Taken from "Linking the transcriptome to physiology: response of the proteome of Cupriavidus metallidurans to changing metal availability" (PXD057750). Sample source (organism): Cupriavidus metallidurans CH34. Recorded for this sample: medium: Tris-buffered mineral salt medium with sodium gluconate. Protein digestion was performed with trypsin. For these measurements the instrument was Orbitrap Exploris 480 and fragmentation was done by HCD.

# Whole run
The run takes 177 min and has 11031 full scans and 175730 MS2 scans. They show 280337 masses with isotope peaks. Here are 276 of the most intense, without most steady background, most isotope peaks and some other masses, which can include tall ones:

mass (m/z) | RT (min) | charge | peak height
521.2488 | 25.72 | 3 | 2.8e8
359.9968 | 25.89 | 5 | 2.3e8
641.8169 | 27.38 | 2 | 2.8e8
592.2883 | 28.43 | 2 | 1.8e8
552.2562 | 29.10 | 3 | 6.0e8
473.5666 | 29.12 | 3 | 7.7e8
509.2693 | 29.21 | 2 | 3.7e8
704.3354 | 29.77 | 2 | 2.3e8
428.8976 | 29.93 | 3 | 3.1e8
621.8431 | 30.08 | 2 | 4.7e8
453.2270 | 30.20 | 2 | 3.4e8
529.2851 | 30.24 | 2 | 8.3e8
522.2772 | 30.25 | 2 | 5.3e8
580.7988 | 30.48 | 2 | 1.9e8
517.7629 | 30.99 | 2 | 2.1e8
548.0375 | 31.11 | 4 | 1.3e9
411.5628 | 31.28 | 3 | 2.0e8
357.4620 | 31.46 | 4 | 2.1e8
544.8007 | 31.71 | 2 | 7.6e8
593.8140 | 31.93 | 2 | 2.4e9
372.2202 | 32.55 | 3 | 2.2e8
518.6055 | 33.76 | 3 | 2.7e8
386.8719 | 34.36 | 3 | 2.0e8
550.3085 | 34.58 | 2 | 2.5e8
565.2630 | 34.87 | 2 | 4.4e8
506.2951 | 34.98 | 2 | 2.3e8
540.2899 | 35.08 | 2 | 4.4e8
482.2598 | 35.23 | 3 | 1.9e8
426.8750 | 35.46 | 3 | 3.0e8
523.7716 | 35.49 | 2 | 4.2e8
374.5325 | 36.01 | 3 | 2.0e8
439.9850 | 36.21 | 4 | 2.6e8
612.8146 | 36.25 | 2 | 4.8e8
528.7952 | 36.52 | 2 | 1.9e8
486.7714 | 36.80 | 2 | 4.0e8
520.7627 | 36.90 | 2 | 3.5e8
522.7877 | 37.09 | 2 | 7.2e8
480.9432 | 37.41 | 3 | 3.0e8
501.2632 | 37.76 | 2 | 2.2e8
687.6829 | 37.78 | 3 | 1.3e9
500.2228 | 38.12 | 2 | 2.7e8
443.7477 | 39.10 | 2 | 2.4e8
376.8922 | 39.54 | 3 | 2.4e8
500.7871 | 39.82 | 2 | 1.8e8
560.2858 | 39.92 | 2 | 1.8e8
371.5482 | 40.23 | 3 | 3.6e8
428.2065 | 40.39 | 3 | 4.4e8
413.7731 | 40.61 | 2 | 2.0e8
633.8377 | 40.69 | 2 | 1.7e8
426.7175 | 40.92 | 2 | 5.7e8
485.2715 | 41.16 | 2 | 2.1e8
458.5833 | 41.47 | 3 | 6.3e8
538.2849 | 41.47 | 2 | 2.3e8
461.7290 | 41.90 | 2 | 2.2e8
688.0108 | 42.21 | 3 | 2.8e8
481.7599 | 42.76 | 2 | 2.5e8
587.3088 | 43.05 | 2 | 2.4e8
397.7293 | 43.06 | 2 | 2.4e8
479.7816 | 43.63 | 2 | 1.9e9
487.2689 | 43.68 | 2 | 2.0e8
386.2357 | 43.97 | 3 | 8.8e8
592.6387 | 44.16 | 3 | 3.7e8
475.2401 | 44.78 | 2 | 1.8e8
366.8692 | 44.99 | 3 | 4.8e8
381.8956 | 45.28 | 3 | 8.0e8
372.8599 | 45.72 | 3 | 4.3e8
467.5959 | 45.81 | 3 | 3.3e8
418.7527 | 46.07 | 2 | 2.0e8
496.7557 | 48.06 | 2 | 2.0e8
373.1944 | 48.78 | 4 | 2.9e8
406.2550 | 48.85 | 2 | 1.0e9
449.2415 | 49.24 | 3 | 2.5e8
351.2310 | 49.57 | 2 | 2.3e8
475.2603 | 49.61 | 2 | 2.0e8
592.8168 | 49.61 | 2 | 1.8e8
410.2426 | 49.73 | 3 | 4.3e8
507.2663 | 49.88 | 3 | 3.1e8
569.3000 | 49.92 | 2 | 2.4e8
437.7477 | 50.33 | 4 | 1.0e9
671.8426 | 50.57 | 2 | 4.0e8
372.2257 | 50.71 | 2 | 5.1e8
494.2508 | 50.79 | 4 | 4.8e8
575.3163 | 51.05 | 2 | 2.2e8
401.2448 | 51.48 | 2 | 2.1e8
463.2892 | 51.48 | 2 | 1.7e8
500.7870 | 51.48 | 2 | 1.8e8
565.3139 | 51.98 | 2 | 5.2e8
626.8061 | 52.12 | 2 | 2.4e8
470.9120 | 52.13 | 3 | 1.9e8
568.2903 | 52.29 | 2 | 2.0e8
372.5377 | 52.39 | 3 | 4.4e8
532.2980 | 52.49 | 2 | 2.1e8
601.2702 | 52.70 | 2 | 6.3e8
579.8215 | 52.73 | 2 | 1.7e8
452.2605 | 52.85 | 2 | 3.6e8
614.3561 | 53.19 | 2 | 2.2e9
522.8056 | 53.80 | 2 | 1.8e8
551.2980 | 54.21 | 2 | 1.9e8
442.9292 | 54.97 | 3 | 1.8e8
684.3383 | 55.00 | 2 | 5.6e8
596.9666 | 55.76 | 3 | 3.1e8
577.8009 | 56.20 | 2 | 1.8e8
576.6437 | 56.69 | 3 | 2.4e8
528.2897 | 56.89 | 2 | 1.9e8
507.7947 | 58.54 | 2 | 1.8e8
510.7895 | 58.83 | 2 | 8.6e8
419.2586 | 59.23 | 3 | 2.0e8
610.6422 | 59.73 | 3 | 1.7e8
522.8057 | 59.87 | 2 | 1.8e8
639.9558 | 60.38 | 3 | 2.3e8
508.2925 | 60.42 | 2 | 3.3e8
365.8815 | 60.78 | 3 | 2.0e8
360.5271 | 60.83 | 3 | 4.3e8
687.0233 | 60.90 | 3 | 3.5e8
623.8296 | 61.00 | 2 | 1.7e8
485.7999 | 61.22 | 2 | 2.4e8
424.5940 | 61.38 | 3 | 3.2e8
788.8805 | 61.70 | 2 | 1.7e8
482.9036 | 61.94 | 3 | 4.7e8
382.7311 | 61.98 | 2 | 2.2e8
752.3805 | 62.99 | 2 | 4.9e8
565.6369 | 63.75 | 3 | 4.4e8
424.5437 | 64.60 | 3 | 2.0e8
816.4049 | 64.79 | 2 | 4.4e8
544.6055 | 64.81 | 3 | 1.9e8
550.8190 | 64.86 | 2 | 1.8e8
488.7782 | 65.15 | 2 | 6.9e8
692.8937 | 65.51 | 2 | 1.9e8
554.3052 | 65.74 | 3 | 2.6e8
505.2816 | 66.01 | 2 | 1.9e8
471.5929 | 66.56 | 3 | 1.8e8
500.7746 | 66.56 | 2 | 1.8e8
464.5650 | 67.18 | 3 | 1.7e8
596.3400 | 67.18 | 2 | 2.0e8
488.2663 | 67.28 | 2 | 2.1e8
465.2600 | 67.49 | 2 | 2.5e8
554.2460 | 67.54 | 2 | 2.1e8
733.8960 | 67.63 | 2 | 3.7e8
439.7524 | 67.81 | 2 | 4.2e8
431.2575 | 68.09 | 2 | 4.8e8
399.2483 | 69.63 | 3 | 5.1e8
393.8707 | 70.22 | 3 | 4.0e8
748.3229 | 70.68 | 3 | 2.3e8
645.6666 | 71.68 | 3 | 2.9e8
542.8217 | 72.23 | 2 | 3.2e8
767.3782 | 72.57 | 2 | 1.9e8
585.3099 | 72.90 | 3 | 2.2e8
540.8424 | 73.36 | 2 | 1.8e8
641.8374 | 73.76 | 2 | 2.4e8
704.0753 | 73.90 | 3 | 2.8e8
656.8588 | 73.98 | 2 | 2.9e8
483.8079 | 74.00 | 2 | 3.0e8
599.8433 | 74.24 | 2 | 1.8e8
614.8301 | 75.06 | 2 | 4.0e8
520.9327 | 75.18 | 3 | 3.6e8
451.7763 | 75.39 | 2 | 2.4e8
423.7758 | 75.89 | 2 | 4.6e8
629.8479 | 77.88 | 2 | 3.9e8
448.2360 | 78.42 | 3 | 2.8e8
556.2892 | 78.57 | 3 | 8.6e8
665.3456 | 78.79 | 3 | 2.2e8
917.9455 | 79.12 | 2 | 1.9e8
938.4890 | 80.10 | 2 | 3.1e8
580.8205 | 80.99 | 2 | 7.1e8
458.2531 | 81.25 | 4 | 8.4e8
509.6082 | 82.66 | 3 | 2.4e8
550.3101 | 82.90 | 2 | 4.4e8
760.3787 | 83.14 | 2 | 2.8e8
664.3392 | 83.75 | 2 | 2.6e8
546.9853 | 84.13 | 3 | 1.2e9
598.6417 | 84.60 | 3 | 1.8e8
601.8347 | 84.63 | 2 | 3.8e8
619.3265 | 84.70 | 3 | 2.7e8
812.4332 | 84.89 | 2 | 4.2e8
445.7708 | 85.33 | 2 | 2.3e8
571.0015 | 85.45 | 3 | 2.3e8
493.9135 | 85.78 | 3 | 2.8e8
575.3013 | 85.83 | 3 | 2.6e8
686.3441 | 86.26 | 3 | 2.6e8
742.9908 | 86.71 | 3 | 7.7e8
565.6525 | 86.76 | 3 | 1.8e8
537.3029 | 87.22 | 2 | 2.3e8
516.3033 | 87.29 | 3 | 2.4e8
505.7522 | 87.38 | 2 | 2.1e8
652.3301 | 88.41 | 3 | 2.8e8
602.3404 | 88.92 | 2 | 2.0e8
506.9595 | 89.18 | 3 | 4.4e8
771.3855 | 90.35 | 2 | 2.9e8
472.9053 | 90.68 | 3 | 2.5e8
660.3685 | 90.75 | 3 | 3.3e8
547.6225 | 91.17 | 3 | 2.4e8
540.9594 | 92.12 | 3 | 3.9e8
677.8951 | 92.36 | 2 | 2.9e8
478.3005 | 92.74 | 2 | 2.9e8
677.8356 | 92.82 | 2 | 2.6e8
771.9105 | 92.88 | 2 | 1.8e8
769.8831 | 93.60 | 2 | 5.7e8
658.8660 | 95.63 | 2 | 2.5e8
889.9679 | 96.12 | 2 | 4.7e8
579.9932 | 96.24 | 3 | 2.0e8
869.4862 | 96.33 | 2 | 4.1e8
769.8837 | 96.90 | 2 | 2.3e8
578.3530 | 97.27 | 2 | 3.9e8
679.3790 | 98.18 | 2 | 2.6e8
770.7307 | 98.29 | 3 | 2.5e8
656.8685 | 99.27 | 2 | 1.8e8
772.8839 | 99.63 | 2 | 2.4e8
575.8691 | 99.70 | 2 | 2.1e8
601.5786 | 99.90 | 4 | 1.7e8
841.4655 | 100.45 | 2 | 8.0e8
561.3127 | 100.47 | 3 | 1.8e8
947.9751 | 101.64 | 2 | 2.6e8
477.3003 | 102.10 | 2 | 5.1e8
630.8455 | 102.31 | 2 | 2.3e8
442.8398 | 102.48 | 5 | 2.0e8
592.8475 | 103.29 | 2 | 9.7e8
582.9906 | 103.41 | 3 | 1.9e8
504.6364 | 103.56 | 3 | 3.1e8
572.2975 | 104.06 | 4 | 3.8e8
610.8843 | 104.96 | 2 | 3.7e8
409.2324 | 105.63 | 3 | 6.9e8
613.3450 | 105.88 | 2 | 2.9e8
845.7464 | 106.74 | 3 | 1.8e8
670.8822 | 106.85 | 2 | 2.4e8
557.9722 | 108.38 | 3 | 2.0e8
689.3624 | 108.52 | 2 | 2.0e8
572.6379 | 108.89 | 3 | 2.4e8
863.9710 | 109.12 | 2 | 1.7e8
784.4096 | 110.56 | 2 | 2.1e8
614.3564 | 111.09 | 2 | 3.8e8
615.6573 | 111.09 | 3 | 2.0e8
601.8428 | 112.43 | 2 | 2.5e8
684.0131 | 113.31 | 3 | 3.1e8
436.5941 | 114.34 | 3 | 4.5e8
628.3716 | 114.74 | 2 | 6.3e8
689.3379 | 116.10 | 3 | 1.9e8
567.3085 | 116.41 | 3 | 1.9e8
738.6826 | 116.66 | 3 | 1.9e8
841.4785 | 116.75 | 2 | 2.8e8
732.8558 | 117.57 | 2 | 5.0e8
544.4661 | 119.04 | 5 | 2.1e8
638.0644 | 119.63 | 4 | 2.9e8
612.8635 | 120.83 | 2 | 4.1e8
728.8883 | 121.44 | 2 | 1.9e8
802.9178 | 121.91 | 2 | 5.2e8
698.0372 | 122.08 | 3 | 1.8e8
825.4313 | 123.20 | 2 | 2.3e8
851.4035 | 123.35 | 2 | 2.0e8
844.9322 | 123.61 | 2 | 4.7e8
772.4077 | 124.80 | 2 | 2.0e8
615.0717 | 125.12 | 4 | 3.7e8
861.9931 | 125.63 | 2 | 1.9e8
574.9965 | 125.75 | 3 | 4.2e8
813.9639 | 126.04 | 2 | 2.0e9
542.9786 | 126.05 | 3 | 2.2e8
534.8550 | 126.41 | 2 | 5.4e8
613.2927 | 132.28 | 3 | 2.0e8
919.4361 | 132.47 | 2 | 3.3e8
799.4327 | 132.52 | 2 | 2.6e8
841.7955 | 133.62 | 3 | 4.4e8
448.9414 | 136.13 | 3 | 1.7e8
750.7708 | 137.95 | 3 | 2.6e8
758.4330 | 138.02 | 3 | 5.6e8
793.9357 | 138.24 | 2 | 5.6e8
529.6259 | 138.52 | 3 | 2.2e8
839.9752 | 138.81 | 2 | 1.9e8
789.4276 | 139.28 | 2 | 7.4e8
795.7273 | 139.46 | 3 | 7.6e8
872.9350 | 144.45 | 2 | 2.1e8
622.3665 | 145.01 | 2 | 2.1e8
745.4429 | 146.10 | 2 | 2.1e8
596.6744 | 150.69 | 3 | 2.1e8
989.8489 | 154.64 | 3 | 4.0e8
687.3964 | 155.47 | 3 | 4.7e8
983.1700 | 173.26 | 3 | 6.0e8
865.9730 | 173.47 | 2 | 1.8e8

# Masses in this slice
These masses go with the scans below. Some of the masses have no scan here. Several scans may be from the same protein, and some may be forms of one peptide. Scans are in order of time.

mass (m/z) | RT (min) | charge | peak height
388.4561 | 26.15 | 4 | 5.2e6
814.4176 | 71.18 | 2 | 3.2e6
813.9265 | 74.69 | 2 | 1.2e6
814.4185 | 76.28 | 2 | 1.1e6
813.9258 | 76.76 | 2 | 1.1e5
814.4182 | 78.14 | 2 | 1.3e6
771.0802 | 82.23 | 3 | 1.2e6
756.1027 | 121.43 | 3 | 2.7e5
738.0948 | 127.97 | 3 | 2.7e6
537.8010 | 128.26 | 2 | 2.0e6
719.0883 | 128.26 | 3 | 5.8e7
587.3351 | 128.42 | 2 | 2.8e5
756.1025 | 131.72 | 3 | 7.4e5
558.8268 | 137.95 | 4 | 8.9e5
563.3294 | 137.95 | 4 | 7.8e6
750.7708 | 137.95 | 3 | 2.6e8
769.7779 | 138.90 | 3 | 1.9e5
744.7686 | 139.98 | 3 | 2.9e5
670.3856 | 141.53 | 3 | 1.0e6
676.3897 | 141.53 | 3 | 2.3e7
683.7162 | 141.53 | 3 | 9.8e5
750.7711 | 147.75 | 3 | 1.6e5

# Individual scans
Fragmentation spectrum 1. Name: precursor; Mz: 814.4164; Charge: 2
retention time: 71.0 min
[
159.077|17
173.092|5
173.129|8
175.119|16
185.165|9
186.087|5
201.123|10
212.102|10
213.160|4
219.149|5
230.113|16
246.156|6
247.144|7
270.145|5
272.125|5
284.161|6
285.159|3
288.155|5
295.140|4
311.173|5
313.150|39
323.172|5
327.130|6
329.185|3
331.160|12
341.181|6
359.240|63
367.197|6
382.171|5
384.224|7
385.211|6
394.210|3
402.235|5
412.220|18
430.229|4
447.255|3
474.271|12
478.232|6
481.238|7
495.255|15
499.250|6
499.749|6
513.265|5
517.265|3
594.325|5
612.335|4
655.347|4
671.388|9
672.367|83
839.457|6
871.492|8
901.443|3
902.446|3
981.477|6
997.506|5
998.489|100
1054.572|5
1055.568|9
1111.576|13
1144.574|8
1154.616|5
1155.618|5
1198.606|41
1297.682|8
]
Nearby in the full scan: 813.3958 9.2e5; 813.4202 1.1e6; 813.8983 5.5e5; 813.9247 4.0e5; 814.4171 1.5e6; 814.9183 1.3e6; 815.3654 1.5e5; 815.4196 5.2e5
ID: TGATVSLPNDPTN(+0.98)LAR 99%
From: Lipoprotein (Rmet_4988, Q1LDC6)
Assigned peaks: y1 175.119 | y2 246.156 | y3 359.240 | y4 474.271 | y6 672.367 | y8 901.443 | y9 998.489 | y9++ 499.749 | y10 1111.576 | y11 1198.606 | y12 1297.682 | b2 159.077 | b3 230.113 | b4 331.160 | b5 430.229 | b6 517.265 | y6-NH3 655.347 | b3-H2O 212.102 | b4-H2O 313.150 | b5-H2O 412.220 | b6-H2O 499.250 | b7-H2O 612.335 | a5 402.235 | internal-AT 173.092 | internal-TV-CO 173.129 | internal-TV 201.123 | internal-TVS-H2O 270.145 | internal-TVS 288.155 | internal-PND 327.130 | internal-GATV 329.185 | y8 iso1 902.446

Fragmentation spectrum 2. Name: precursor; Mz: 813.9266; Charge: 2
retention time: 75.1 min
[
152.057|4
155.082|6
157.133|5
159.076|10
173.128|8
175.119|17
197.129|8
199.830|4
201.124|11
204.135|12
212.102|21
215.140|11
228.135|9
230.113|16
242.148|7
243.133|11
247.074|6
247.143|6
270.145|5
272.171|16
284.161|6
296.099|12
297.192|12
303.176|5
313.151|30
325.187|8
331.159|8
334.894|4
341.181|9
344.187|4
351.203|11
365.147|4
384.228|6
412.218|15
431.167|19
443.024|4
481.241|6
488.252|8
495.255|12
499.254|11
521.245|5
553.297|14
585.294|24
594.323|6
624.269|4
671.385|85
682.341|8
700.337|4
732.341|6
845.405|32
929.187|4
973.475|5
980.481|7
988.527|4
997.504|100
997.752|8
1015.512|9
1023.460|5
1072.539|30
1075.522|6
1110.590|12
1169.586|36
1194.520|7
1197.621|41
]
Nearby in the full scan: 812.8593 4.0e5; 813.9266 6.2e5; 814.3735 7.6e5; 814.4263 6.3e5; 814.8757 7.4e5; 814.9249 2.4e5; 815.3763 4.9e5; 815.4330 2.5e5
Against scan 1, this peptide measures about 0.98 Da lighter. The peaks in common include scan 1's b2, b3, b4 and y1. Moved by the same mass, divided by the ion's charge: that scan's y6 to 671.385, y9 to 997.504, y9++ to 499.254, y10 to 1110.590, y11 to 1197.621.
ID: TGATVSLPNDPTNLAR 99%
From: Lipoprotein (Rmet_4988, Q1LDC6)
Assigned peaks: y1 175.119 | y6 671.385 | y9 997.504 | y9++ 499.254 | y10 1110.590 | y11 1197.621 | b2 159.076 | b3 230.113 | b4 331.159 | y9-NH3 980.481 | b3-H2O 212.102 | b4-H2O 313.151 | b5-H2O 412.218 | internal-TV-CO 173.128 | internal-TV 201.124 | internal-NL 228.135 | internal-LPN 325.187

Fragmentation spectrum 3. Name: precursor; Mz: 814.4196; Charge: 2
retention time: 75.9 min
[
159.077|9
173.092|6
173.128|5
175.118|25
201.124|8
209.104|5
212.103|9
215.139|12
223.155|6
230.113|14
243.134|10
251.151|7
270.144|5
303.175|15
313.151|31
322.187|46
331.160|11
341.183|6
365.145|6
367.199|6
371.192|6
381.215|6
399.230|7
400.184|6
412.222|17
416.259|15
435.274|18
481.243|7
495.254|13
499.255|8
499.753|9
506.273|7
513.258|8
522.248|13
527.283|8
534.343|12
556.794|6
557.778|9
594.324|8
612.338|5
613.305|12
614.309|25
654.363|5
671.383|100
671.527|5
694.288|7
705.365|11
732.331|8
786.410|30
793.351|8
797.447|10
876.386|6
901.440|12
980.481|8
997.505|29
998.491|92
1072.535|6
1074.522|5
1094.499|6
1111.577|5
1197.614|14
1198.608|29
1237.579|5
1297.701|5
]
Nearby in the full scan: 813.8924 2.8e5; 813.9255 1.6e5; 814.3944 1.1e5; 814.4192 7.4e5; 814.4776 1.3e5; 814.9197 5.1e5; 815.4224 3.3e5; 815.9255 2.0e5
Same precursor as scan 1, but 5 min later. A modification may sit on another residue here, which would move the fragments between the two sites. Shared peaks include scan 1's b3, b4, y1, y8, y9, y9++, y10 and y11.
ID: TGATVSLPN(+0.98)DPTNLAR 99%
From: Lipoprotein (Rmet_4988, Q1LDC6)
Assigned peaks: y1 175.118 | y6 671.383 | y7 786.410 | y8 901.440 | y9 998.491 | y9++ 499.753 | y10 1111.577 | y11 1198.608 | b2 159.077 | b3 230.113 | b4 331.160 | y6-NH3 654.363 | y9-H2O 980.481 | b3-H2O 212.103 | b4-H2O 313.151 | b5-H2O 412.222 | b6-H2O 499.255 | b7-H2O 612.338 | internal-AT 173.092 | internal-TV-CO 173.128 | internal-TV 201.124

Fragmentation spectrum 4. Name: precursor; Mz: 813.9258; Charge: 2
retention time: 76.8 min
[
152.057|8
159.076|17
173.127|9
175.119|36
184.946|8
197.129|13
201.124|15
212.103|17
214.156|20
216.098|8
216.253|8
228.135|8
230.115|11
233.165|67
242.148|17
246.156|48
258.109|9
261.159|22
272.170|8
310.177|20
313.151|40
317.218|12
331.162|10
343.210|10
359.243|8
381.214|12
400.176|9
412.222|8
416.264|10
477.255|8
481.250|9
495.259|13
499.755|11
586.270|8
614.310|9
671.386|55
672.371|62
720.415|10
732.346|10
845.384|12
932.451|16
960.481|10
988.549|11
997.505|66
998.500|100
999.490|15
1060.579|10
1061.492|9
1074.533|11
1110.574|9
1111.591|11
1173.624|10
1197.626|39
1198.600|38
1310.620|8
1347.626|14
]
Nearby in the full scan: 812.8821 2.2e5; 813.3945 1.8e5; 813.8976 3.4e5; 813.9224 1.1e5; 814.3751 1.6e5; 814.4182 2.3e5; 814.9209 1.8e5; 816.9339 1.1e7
The same precursor as scan 2, but 2 min later. The peaks in common include that scan's b2, b3, b4, y1, y6, y9, y10 and y11.
ID: TGATVSLPNDPTNLAR 99%
From: Lipoprotein (Rmet_4988, Q1LDC6)
Assigned peaks: y1 175.119 | y2 246.156 | y3 359.243 | y6 671.386 | y9 997.505 | y10 1110.574 | y11 1197.626 | b2 159.076 | b3 230.115 | b4 331.162 | b3-H2O 212.103 | b4-H2O 313.151 | b5-H2O 412.222

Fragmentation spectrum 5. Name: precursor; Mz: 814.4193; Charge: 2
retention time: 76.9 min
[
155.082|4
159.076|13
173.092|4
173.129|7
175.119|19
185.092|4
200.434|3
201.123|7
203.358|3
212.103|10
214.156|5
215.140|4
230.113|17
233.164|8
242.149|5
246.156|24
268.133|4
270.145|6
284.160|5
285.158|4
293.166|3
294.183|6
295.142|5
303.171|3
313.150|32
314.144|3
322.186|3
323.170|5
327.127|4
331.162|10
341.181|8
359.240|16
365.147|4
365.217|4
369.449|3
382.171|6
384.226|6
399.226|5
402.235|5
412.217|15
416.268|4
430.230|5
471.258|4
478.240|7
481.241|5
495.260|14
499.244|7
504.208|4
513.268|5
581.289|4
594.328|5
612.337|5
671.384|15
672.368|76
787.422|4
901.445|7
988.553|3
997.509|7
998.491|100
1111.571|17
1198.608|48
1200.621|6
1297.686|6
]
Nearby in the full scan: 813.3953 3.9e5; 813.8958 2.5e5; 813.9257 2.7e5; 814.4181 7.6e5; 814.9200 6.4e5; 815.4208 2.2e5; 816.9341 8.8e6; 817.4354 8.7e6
The same precursor as scan 3. A modification may sit on another residue here, which would move the fragments between the two sites. The peaks in common include that scan's b2, b3, b4, y1, y8, y9, y10 and y11.
ID: TGATVSLPNDPTN(+0.98)LAR 90% or TGATVSLPN(+0.98)DPTNLAR 10%
From: Lipoprotein (Rmet_4988, Q1LDC6)
Assigned peaks, assuming the first: y1 175.119 | y2 246.156 | y3 359.240 | y6 672.368 | y8 901.445 | y9 998.491 | y10 1111.571 | y11 1198.608 | y12 1297.686 | b2 159.076 | b3 230.113 | b4 331.162 | b5 430.230 | b3-H2O 212.103 | b4-H2O 313.150 | b5-H2O 412.217 | b7-H2O 612.337 | a5 402.235 | internal-AT-H2O 155.082 | internal-AT 173.092 | internal-TV-CO 173.129 | internal-TV 201.123 | internal-PND 327.127

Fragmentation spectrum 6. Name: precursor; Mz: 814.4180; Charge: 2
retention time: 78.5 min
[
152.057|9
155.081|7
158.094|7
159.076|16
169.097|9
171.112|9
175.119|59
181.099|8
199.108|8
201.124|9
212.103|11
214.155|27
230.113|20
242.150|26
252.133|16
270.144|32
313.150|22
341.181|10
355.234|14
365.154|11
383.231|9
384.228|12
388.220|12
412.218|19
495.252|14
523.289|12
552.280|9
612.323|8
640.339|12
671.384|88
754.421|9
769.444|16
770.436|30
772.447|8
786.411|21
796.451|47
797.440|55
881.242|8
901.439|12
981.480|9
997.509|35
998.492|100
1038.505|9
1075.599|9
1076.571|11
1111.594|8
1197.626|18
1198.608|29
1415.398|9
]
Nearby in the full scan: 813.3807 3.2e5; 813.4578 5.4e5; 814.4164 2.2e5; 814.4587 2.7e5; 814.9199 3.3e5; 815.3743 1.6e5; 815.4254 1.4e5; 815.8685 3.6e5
The same precursor as scan 5, but 2 min later. A modification may sit on another residue here, which would move the fragments between the two sites. Recurring here: that scan's b2, b3, y1, y8, y9 and y11.
ID: TGATVSLPN(+0.98)DPTNLAR 99%
From: Lipoprotein (Rmet_4988, Q1LDC6)
Assigned peaks: y1 175.119 | y6 671.384 | y7 786.411 | y8 901.439 | y9 998.492 | y11 1198.608 | b2 159.076 | b3 230.113 | y1-NH3 158.094 | y12-H2O++ 640.339 | b3-H2O 212.103 | b4-H2O 313.150 | b5-H2O 412.218 | internal-PT-CO 171.112 | internal-PT-H2O 181.099 | internal-PT 199.108 | internal-TV 201.124

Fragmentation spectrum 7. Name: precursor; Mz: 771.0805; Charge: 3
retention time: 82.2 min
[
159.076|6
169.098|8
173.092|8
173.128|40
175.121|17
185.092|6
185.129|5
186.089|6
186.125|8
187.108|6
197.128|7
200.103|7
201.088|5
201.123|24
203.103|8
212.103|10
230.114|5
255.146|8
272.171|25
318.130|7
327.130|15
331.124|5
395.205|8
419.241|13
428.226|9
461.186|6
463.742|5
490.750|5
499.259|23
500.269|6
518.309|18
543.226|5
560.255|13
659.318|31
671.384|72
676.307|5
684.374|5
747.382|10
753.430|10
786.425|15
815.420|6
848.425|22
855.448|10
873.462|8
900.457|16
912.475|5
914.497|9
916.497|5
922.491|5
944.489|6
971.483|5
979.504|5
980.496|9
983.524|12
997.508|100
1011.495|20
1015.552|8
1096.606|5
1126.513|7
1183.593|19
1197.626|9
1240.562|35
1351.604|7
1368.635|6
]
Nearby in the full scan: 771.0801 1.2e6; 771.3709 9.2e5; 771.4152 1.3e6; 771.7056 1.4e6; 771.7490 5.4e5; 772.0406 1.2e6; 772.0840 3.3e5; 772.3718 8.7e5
ID: SLAEVK(+57.02)TGATVSLPNDPTNLAR 35% or none of these 65%
From: Lipoprotein (Rmet_4988, Q1LDC6), if the peptide is right
Assigned peaks: y1 175.121 | y6 671.384 | y8 900.457 | y9 997.508 | y9++ 499.259 | y11 1197.626 | b2 201.123 | b5 500.269 | b9 914.497 | b10 1015.552 | y9-H2O 979.504 | y9-NH3++ 490.750 | b11-H2O 1096.606 | a2 173.128 | internal-TG 159.076 | internal-VS-H2O 169.098 | internal-AT 173.092 | internal-LA 185.129 | internal-VS 187.108 | internal-AE 201.088 | internal-PN 212.103 | internal-TGA 230.114 | internal-PND 327.130

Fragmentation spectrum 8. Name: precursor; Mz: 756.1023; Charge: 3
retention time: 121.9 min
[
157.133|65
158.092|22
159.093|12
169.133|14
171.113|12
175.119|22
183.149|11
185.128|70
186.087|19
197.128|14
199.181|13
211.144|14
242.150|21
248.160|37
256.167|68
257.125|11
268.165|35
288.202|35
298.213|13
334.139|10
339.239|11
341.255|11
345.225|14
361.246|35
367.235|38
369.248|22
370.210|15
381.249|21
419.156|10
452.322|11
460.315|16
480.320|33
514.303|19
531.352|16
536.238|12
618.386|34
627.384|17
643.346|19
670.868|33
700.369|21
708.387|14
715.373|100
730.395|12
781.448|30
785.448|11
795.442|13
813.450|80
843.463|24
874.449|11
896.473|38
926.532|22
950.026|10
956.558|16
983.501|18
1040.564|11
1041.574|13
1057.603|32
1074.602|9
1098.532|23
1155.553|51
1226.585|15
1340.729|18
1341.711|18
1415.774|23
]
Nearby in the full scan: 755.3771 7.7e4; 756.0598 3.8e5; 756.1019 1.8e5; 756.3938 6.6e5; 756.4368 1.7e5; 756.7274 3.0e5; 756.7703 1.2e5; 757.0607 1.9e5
ID: AIAILQQIGW(+15.99)VTLKPGTDAVR 70% or none of these 30%
From: Lipoprotein (Rmet_4988, Q1LDC6), if the peptide is right
Assigned peaks: y1 175.119 | y3 345.225 | y7 715.373 | y8 843.463 | y9 956.558 | y10 1057.603 | y13 1415.774 | y13++ 708.387 | y19++ 1041.574 | b2 185.128 | b3 256.167 | b4 369.248 | y1-NH3 158.092 | y10-NH3 1040.564 | y12-H2O 1340.729 | y12-NH3 1341.711 | y12-H2O++ 670.868 | a2 157.133 | a4 341.255 | internal-IAI 298.213 | internal-LKP 339.239 | internal-LQQ 370.210 | immonium W 159.093

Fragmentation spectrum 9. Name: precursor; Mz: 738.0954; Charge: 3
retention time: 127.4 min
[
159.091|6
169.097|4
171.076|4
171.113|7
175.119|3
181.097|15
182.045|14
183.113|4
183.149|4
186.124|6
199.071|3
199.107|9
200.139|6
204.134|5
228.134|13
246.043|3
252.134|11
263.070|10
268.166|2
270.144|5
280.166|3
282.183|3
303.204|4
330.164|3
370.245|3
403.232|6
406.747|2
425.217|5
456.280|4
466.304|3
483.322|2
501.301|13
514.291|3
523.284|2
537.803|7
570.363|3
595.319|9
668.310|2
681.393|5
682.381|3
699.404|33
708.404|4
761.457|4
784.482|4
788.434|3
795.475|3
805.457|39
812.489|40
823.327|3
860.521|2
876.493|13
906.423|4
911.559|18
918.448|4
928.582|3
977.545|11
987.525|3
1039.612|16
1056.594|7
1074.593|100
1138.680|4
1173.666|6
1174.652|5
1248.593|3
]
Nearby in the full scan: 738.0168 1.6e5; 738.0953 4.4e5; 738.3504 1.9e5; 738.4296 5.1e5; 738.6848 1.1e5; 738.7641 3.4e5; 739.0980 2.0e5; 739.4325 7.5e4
ID: K(+57.02)LALSEIVQVPTAPIGIYSR 55% or (+57.02)-KLALSEIVQVPTAPIGIYSR 35%
From: Lipoprotein (Rmet_4988, Q1LDC6)
Assigned peaks, assuming the first: y1 175.119 | y3 425.217 | y5 595.319 | y6 708.404 | y7 805.457 | y7++ 403.232 | y8 876.493 | y9 977.545 | y10 1074.593 | y10++ 537.803 | y11 1173.666 | b3 370.245 | b5 570.363 | b6 699.404 | b7 812.489 | b7++ 406.747 | b8 911.559 | b8++ 456.280 | b9 1039.612 | b10 1138.680 | y7-NH3 788.434 | y10-H2O 1056.594 | b2-NH3 282.183 | b4-NH3 466.304 | b6-H2O 681.393 | b6-NH3 682.381 | internal-AP 169.097 | internal-IG 171.113 | internal-PT-H2O 181.097 | internal-PT 199.107 | internal-VQ-CO 200.139 | internal-VQ 228.134 | internal-PTA-H2O 252.134 | internal-PIG 268.166 | internal-PTA 270.144 | internal-LSE 330.164

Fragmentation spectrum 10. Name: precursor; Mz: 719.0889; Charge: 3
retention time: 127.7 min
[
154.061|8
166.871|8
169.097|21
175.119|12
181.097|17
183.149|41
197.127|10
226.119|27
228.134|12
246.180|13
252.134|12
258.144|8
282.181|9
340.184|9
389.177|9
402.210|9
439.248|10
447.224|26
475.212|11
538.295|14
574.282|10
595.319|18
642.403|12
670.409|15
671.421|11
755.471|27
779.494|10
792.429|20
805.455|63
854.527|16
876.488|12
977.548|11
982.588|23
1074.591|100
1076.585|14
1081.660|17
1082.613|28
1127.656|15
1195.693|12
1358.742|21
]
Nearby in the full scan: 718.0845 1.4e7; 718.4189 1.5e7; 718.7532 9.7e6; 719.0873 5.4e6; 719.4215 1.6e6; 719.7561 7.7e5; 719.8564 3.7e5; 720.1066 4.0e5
ID: KLALSEIVQVPTAPIGIYSR 99%
From: Lipoprotein (Rmet_4988, Q1LDC6)
Assigned peaks: y1 175.119 | y4 538.295 | y5 595.319 | y7 805.455 | y8 876.488 | y9 977.548 | y10 1074.591 | b7 755.471 | b8 854.527 | b9 982.588 | b10 1081.660 | internal-AP 169.097 | internal-VP 197.127 | internal-VQ 228.134 | internal-API 282.181

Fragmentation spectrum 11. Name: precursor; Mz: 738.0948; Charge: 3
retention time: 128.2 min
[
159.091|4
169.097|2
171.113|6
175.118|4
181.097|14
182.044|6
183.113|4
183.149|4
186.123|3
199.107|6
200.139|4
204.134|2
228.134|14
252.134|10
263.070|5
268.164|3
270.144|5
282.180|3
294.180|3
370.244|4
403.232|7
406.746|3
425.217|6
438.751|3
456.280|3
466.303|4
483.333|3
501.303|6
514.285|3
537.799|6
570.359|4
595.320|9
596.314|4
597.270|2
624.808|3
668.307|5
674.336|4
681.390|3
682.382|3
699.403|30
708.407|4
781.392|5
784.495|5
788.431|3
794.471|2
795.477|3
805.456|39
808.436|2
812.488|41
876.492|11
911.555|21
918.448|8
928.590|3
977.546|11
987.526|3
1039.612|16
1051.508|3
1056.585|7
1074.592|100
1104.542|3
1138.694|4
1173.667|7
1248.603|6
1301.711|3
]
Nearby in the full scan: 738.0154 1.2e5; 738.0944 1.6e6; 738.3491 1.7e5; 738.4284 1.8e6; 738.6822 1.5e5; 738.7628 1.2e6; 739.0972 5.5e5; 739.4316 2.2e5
ID: K(+57.02)LALSEIVQVPTAPIGIYSR 45% or (+57.02)-KLALSEIVQVPTAPIGIYSR 45%
From: Lipoprotein (Rmet_4988, Q1LDC6)
Assigned peaks, assuming the first: y1 175.118 | y3 425.217 | y5 595.320 | y6 708.407 | y7 805.456 | y7++ 403.232 | y8 876.492 | y8++ 438.751 | y9 977.546 | y10 1074.592 | y10++ 537.799 | y11 1173.667 | y12 1301.711 | b3 370.244 | b4 483.333 | b5 570.359 | b6 699.403 | b7 812.488 | b7++ 406.746 | b8 911.555 | b8++ 456.280 | b9 1039.612 | b10 1138.694 | y7-NH3 788.431 | y10-H2O 1056.585 | b2-NH3 282.180 | b4-NH3 466.303 | b6-H2O 681.390 | b6-NH3 682.382 | b7-H2O 794.471 | a7 784.495 | internal-AP 169.097 | internal-IG 171.113 | internal-PT-H2O 181.097 | internal-PT 199.107 | internal-VQ-CO 200.139 | internal-VQ 228.134 | internal-PTA-H2O 252.134 | internal-PIG 268.164 | internal-PTA 270.144

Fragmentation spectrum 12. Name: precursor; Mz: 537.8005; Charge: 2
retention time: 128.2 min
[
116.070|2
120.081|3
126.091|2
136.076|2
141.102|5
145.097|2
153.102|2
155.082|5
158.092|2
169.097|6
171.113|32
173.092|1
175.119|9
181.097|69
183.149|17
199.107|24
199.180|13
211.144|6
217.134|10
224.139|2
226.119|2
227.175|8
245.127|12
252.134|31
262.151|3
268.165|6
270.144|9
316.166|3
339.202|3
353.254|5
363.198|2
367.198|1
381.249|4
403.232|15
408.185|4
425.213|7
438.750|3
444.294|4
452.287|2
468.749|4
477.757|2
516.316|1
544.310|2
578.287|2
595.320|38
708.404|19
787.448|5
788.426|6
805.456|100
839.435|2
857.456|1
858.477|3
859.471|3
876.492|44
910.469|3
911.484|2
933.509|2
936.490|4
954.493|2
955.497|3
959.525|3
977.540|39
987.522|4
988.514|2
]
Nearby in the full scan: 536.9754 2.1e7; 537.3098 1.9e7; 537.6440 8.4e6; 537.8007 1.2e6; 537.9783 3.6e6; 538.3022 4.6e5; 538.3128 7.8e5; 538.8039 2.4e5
Compared with scan 10, the neutral mass is about 1080.66 Da lighter. The two peak together, so the shorter may have broken off the longer in the ion source. Recurring here: scan 10's y1, y5, y7, y8 and y9.
ID: PTAPIGIYSR 99%
From: Lipoprotein (Rmet_4988, Q1LDC6)
Assigned peaks: y1 175.119 | y2 262.151 | y3 425.213 | y5 595.320 | y6 708.404 | y7 805.456 | y7++ 403.232 | y8 876.492 | y8++ 438.750 | y9 977.540 | b2 199.107 | b3 270.144 | b4 367.198 | y1-NH3 158.092 | y2-NH3 245.127 | y3-NH3 408.185 | y5-NH3 578.287 | y7-H2O 787.448 | y7-NH3 788.426 | y8-H2O 858.477 | y8-NH3 859.471 | y9-H2O 959.525 | b2-H2O 181.097 | b3-H2O 252.134 | a2 171.113 | a4 339.202 | internal-AP-CO 141.102 | internal-TA-CO 145.097 | internal-TA-H2O 155.082 | internal-AP 169.097 | internal-TA 173.092 | internal-PI-CO 183.149 | internal-PI 211.144 | internal-PIG 268.165 | internal-PIGI 381.249 | internal-PIGIY 544.310 | immonium Y 136.076

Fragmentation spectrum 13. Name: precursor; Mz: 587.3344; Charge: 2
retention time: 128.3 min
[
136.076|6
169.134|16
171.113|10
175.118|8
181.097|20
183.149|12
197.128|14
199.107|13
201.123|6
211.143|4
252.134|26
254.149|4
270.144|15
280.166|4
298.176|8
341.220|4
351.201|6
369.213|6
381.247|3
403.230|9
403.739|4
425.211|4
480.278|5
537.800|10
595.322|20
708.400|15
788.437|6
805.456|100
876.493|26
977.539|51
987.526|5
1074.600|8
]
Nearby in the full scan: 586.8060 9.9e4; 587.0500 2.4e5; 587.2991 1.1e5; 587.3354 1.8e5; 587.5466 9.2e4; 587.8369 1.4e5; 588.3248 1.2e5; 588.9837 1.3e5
Relative to scan 12, the neutral mass is about 99.07 Da heavier. The peaks in common include scan 12's y1, y3, y5, y6, y7, y7++, y8 and y9. Shifted by that mass: scan 12's b2 to 298.176 (b3 here), b3 to 369.213 (b4 here).
ID: VPTAPIGIYSR 99%
From: Lipoprotein (Rmet_4988, Q1LDC6)
Assigned peaks: y1 175.118 | y3 425.211 | y5 595.322 | y6 708.400 | y7 805.456 | y7++ 403.230 | y8 876.493 | y9 977.539 | y10 1074.600 | y10++ 537.800 | b2 197.128 | b3 298.176 | b4 369.213 | b3-H2O 280.166 | b4-H2O 351.201 | a2 169.134 | a4 341.220 | internal-IG 171.113 | internal-PT-H2O 181.097 | internal-PI-CO 183.149 | internal-PT 199.107 | internal-PI 211.143 | internal-PTA-H2O 252.134 | internal-PTA 270.144 | internal-PIGI 381.247 | internal-PTAPI 480.278 | immonium Y 136.076

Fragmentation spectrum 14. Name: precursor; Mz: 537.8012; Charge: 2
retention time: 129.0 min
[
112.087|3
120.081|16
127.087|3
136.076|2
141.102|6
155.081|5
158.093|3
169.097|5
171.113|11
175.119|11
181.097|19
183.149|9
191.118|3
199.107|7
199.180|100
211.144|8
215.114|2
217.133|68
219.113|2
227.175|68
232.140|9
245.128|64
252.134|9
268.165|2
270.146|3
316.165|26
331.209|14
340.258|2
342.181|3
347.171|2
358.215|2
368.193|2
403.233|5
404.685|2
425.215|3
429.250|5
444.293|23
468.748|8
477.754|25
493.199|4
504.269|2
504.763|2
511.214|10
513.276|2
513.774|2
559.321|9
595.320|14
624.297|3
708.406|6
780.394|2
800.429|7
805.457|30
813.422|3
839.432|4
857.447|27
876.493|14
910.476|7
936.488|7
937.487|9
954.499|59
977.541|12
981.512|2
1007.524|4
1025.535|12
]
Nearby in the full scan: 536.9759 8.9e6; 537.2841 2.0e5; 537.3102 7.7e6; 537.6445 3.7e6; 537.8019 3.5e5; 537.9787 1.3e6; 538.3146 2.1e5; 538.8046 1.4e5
Same precursor as scan 12. Recurring here: that scan's y1, y3, y5, y6, y7, y7++, y8 and y9.
ID: PTAPIGIYSR 99%
From: Lipoprotein (Rmet_4988, Q1LDC6)
Assigned peaks: y1 175.119 | y3 425.215 | y5 595.320 | y6 708.406 | y7 805.457 | y7++ 403.233 | y8 876.493 | y9 977.541 | b2 199.107 | b3 270.146 | y1-NH3 158.093 | y2-NH3 245.128 | b2-H2O 181.097 | b3-H2O 252.134 | a2 171.113 | internal-PIG 268.165 | immonium R-NH3 112.087 | immonium Y 136.076

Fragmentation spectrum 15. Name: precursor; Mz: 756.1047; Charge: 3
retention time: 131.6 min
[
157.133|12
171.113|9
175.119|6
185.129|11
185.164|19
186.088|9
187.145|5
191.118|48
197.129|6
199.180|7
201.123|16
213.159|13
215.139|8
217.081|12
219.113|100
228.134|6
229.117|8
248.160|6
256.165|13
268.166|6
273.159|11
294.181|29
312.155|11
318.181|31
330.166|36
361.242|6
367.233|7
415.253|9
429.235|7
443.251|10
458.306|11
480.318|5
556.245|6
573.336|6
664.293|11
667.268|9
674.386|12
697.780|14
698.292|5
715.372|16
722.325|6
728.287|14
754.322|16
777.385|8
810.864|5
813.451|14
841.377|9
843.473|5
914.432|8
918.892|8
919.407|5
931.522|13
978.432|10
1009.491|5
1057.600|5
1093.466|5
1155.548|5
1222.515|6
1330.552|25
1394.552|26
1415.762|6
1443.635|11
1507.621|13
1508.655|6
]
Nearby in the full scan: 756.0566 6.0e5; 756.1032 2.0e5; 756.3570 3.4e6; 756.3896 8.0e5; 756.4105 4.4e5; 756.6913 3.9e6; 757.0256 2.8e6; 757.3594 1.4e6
ID: AIAILQQIGW(+15.99)VTLKPGTDAVR 35% or none of these 65%
From: Lipoprotein (Rmet_4988, Q1LDC6), if the peptide is right
Assigned peaks: y1 175.119 | y7 715.372 | y8 843.473 | y10 1057.600 | y13 1415.762 | b2 185.129 | b3 256.165 | a2 157.133

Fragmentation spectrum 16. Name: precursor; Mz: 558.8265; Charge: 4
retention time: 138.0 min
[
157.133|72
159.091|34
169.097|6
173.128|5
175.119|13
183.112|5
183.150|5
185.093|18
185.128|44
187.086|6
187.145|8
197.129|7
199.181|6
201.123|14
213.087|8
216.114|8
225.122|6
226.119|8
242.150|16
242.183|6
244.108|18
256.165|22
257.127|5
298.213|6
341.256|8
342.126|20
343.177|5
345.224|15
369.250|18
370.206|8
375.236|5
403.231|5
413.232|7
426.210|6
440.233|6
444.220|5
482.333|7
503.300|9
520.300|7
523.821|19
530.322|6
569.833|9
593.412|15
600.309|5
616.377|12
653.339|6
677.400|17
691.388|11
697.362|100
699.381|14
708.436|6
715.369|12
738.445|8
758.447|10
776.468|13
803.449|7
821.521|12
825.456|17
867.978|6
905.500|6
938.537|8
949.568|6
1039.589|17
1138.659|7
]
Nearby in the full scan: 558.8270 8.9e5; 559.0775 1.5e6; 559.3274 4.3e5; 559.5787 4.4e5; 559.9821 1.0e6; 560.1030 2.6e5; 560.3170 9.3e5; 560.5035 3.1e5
ID: AIAILQQIGWVTLKPGT(-18.01)DAVR 55% or AIAILQQIGWVTLKPGTD(-18.01)AVR 35%
From: Lipoprotein (Rmet_4988, Q1LDC6)
Assigned peaks, assuming the first: y1 175.119 | y3 345.224 | y6 600.309 | y7 697.362 | y8 825.456 | y8++ 413.232 | y9 938.537 | y10 1039.589 | y10++ 520.300 | y11 1138.659 | y11++ 569.833 | y13++ 691.388 | b2 185.128 | b3 256.165 | b4 369.250 | b5 482.333 | b7 738.445 | a2 157.133 | a4 341.256 | internal-VT-CO 173.128 | internal-VT-H2O 183.112 | internal-VT 201.123 | internal-GW-CO 216.114 | internal-LQ 242.150 | internal-GW 244.108 | internal-QQ 257.127 | internal-IAI 298.213 | internal-GWV 343.177 | internal-LQQ 370.206 | internal-GWVT 444.220 | immonium W 159.091

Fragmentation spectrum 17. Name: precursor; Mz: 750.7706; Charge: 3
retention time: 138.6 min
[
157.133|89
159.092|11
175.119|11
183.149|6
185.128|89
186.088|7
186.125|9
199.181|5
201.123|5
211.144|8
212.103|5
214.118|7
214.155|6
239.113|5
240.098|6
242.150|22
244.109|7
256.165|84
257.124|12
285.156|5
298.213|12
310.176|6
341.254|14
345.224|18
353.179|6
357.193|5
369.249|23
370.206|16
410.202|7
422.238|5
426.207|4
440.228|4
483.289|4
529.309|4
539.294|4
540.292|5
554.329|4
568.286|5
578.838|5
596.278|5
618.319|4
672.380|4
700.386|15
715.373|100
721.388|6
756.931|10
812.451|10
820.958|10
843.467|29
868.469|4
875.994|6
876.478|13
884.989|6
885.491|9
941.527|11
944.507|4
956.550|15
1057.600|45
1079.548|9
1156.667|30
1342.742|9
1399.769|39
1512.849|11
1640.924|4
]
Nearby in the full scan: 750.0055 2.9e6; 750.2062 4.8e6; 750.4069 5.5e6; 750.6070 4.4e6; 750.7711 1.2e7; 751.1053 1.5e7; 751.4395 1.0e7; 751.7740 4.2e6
ID: AIAILQQIGWVTLKPGTDAVR 99%
From: Lipoprotein (Rmet_4988, Q1LDC6)
Assigned peaks: y1 175.119 | y3 345.224 | y6 618.319 | y7 715.373 | y8 843.467 | y8++ 422.238 | y9 956.550 | y10 1057.600 | y11 1156.667 | y11++ 578.838 | y12 1342.742 | y13 1399.769 | y13++ 700.386 | y14 1512.849 | y14++ 756.931 | y15 1640.924 | y15++ 820.958 | y16++ 884.989 | y17++ 941.527 | b2 185.128 | b3 256.165 | b4 369.249 | y15-NH3++ 812.451 | y16-NH3++ 876.478 | a2 157.133 | a4 341.254 | internal-VT 201.123 | internal-LQ-CO 214.155 | internal-LQ 242.150 | internal-GW 244.109 | internal-QQ 257.124 | internal-IAI 298.213 | internal-IGW 357.193 | internal-LQQ 370.206 | internal-ILQQ 483.289 | immonium W 159.092 | y16++ iso1 885.491

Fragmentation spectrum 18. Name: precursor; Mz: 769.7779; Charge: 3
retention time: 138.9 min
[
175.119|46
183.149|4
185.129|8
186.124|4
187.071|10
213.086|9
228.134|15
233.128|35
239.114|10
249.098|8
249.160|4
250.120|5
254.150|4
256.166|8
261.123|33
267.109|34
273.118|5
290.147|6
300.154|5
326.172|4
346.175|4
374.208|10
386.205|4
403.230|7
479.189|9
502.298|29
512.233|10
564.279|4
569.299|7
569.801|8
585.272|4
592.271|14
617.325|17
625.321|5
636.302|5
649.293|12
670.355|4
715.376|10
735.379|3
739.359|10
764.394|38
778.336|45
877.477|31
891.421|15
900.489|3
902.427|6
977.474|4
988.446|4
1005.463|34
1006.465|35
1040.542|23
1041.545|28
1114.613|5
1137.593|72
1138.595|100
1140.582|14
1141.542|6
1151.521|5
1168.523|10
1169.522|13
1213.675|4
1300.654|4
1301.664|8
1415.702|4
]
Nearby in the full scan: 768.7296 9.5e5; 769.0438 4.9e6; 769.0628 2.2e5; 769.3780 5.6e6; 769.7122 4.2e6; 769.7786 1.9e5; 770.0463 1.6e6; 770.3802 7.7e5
ID: AIAILQQIGWVTLK(+57.02)PGTDAVR 40% or none of these 60%
From: Lipoprotein (Rmet_4988, Q1LDC6), if the peptide is right
Assigned peaks: y1 175.119 | y7 715.376 | y8 900.489 | y10 1114.613 | y11 1213.675 | b2 185.129 | b3 256.166

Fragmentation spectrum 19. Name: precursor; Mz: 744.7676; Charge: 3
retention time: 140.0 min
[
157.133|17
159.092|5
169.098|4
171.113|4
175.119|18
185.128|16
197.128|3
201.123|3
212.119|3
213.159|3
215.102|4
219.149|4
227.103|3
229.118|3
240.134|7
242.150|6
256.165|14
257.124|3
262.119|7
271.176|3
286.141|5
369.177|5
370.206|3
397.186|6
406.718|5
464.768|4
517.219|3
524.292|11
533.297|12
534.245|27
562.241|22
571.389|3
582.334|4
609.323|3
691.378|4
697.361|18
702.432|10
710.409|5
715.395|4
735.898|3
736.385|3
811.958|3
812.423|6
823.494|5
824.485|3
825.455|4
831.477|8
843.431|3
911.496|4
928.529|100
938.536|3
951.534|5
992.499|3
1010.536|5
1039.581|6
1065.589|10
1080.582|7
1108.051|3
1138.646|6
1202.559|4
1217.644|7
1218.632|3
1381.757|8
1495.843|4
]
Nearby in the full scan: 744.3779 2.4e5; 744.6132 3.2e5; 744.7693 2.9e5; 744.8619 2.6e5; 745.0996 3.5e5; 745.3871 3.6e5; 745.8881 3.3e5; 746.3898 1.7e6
Relative to scan 17, the neutral mass is about 18.01 Da lighter. The peaks in common include that scan's b2, b3 and y1. Moved by the same mass: that scan's y7 to 697.361, y8 to 825.455, y9 to 938.536, y10 to 1039.581, y11 to 1138.646.
ID: AIAILQQIGWVTLKPGT(-18.01)DAVR 50% or AIAILQQIGWVTLKPGTD(-18.01)AVR 30% or none of these 20%
From: Lipoprotein (Rmet_4988, Q1LDC6)
Assigned peaks, assuming the first: y1 175.119 | y7 697.361 | y8 825.455 | y9 938.536 | y10 1039.581 | y11 1138.646 | y13 1381.757 | y13++ 691.378 | y15++ 811.958 | b2 185.128 | b3 256.165 | a2 157.133 | internal-DAV 286.141 | internal-T(-18.01)DAV 369.177 | internal-LQQ 370.206 | immonium W 159.092

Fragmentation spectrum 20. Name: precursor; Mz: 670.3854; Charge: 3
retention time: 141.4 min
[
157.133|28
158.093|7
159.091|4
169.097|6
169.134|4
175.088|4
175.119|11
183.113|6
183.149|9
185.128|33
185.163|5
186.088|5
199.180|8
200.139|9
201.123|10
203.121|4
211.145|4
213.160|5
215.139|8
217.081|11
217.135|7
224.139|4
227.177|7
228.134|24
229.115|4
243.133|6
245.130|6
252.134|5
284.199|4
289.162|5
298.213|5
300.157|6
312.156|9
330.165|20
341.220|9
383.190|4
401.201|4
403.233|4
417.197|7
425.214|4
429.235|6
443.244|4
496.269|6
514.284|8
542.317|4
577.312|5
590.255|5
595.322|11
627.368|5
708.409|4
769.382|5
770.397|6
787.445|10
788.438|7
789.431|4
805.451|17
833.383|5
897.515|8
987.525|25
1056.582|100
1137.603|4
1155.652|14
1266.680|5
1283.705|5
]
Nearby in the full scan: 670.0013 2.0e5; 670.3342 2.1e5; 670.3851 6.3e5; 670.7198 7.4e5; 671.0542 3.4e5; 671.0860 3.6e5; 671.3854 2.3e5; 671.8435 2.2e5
Compared with scan 10, the neutral mass is about 146.11 Da lighter. Recurring here: that scan's y1, y5 and y7.
ID: LALSEIVQVPT(-18.01)APIGIYSR 85% or none of these 15%
From: Lipoprotein (Rmet_4988, Q1LDC6)
Assigned peaks: y1 175.119 | y3 425.214 | y5 595.322 | y6 708.409 | y7 805.451 | y7++ 403.233 | y10 1056.582 | y11 1155.652 | y12 1283.705 | b2 185.128 | b3 298.213 | b5 514.284 | b6 627.368 | y1-NH3 158.093 | y5-H2O 577.312 | y5-H2O++ 289.162 | y7-H2O 787.445 | y7-NH3 788.438 | y12-NH3 1266.680 | b5-H2O 496.269 | a2 157.133 | internal-AP 169.097 | internal-LS-H2O 183.113 | internal-PI-CO 183.149 | internal-IV-CO 185.163 | internal-VQ-CO 200.139 | internal-LS 201.123 | internal-PI 211.145 | internal-IV 213.160 | internal-EI-CO 215.139 | internal-SE 217.081 | internal-VQ 228.134 | internal-EI 243.133 | internal-PT(-18.01)A 252.134 | internal-IGI 284.199 | internal-LSE-H2O 312.156 | internal-LSE 330.165 | internal-IVQ 341.220 | internal-ALSE 401.201 | internal-SEIV 429.235

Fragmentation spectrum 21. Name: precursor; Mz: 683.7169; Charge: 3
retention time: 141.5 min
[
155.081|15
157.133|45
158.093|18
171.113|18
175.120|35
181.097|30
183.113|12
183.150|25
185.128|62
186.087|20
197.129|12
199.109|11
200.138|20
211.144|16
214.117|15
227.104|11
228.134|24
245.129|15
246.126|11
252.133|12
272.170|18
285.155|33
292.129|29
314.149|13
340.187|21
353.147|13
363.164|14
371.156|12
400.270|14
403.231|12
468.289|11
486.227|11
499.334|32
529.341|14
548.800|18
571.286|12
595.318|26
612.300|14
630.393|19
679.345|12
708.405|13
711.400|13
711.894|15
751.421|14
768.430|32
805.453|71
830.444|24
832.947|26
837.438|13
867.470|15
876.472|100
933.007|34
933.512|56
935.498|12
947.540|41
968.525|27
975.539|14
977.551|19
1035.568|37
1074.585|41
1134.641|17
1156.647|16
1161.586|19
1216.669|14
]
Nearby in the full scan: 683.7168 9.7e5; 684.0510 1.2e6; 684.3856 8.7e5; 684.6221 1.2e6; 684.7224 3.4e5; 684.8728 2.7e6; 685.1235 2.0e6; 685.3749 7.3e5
ID: not identified

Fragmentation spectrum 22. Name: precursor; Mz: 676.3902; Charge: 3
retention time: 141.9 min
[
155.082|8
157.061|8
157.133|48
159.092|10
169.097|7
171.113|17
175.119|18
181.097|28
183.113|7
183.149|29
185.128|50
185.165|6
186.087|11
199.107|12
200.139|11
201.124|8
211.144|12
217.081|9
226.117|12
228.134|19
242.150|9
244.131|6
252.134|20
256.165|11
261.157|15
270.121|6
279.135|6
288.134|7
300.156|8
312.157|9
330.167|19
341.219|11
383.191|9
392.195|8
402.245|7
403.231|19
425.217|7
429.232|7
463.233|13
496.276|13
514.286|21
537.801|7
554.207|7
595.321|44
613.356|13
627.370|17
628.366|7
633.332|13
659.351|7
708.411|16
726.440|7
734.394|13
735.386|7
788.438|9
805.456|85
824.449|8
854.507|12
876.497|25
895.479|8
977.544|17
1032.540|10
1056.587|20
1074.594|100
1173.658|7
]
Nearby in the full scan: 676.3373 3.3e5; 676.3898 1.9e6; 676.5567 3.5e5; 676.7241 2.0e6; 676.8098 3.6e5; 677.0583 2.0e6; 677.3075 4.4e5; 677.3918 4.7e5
Against scan 20, the neutral mass is about 18.01 Da heavier. The peaks in common include that scan's b5, b6, y1, y3, y5, y6, y7 and y7++. Shifted by that mass: that scan's y10 to 1074.594, y11 to 1173.658.
ID: LALSEIVQVPTAPIGIYSR 99%
From: Lipoprotein (Rmet_4988, Q1LDC6)
Assigned peaks: y1 175.119 | y3 425.217 | y5 595.321 | y6 708.411 | y7 805.456 | y7++ 403.231 | y8 876.497 | y9 977.544 | y10 1074.594 | y10++ 537.801 | y11 1173.658 | b2 185.128 | b5 514.286 | b6 627.370 | b7 726.440 | b8 854.507 | y7-NH3 788.438 | y10-H2O 1056.587 | b5-H2O 496.276 | a2 157.133 | internal-AP 169.097 | internal-IG 171.113 | internal-PT-H2O 181.097 | internal-LS-H2O 183.113 | internal-PI-CO 183.149 | internal-PT 199.107 | internal-VQ-CO 200.139 | internal-LS 201.124 | internal-PI 211.144 | internal-SE 217.081 | internal-VQ 228.134 | internal-LSE-H2O 312.157 | internal-LSE 330.167 | internal-IVQ 341.219 | internal-SEIV 429.232
Probably co-isolated: AIAIDLLATLHAHIGDLNR [z=3] - b3 256.165 | y3 402.245 | y8 895.479 | y9 1032.540

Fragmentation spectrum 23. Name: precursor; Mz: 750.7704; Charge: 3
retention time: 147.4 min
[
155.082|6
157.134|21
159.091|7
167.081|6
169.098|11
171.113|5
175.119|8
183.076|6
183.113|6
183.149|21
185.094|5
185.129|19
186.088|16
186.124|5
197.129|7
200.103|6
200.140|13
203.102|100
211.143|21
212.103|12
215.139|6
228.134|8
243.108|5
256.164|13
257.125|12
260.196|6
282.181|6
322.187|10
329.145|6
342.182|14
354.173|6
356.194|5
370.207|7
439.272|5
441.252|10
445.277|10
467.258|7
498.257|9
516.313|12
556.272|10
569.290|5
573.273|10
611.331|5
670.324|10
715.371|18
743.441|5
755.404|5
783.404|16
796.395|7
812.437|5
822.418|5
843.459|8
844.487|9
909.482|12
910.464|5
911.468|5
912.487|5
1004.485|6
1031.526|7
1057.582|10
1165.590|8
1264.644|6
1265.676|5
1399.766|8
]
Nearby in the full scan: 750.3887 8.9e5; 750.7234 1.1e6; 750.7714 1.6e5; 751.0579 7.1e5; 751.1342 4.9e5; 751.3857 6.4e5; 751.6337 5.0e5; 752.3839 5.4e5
Same precursor as scan 17, but 9 min later. Shared peaks include scan 17's b2, b3, y1, y7, y8, y10 and y13.
ID: AIAILQQIGWVTLKPGTDAVR 90%
From: Lipoprotein (Rmet_4988, Q1LDC6)
Assigned peaks: y1 175.119 | y7 715.371 | y8 843.459 | y10 1057.582 | y13 1399.766 | b2 185.129 | b3 256.164 | y15-NH3++ 812.437 | a2 157.134 | immonium W 159.091

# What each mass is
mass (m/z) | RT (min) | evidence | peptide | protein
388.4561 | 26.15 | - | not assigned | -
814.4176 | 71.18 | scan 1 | TGATVSLPNDPTN(+0.98)LAR | Lipoprotein (Q1LDC6)
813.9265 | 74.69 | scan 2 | TGATVSLPNDPTNLAR | Lipoprotein (Q1LDC6)
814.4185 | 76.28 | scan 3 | TGATVSLPN(+0.98)DPTNLAR | Lipoprotein (Q1LDC6)
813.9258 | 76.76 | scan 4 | TGATVSLPNDPTNLAR | Lipoprotein (Q1LDC6)
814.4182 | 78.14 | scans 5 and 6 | TGATVSLPN(+0.98)DPTNLAR | Lipoprotein (Q1LDC6)
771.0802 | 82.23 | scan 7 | SLAEVK(+57.02)TGATVSLPNDPTNLAR (only a guess) | Lipoprotein (Q1LDC6), if the peptide is right
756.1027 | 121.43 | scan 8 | AIAILQQIGW(+15.99)VTLKPGTDAVR (uncertain) | Lipoprotein (Q1LDC6), if the peptide is right
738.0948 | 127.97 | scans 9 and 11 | K(+57.02)LALSEIVQVPTAPIGIYSR (site uncertain) | Lipoprotein (Q1LDC6)
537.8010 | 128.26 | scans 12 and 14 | PTAPIGIYSR | Lipoprotein (Q1LDC6)
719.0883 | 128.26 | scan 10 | KLALSEIVQVPTAPIGIYSR | Lipoprotein (Q1LDC6)
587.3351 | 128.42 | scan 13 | VPTAPIGIYSR | Lipoprotein (Q1LDC6)
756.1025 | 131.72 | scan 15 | AIAILQQIGW(+15.99)VTLKPGTDAVR (only a guess) | Lipoprotein (Q1LDC6), if the peptide is right
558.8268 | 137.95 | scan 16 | AIAILQQIGWVTLKPGT(-18.01)DAVR (site uncertain) | Lipoprotein (Q1LDC6)
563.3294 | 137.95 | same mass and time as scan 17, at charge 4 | AIAILQQIGWVTLKPGTDAVR | Lipoprotein (Q1LDC6)
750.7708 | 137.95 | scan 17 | AIAILQQIGWVTLKPGTDAVR | Lipoprotein (Q1LDC6)
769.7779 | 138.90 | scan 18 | AIAILQQIGWVTLK(+57.02)PGTDAVR (only a guess) | Lipoprotein (Q1LDC6), if the peptide is right
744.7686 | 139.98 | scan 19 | AIAILQQIGWVTLKPGT(-18.01)DAVR (site uncertain) | Lipoprotein (Q1LDC6)
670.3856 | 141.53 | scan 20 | LALSEIVQVPT(-18.01)APIGIYSR | Lipoprotein (Q1LDC6)
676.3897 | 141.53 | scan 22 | LALSEIVQVPTAPIGIYSR | Lipoprotein (Q1LDC6)
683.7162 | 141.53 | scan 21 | not assigned | -
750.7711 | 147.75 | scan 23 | AIAILQQIGWVTLKPGTDAVR | Lipoprotein (Q1LDC6)

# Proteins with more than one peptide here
- Scans 1, 2, 3, 4, 5, 6, 9, 10, 11, 12, 13, 14, 16, 17, 19, 20, 22 and 23: 6 peptides of Lipoprotein (Rmet_4988, Q1LDC6). These scans cover residues 99-118 and 128-164 of its 270 residues. Scans 7, 8, 15 and 18 may belong here too.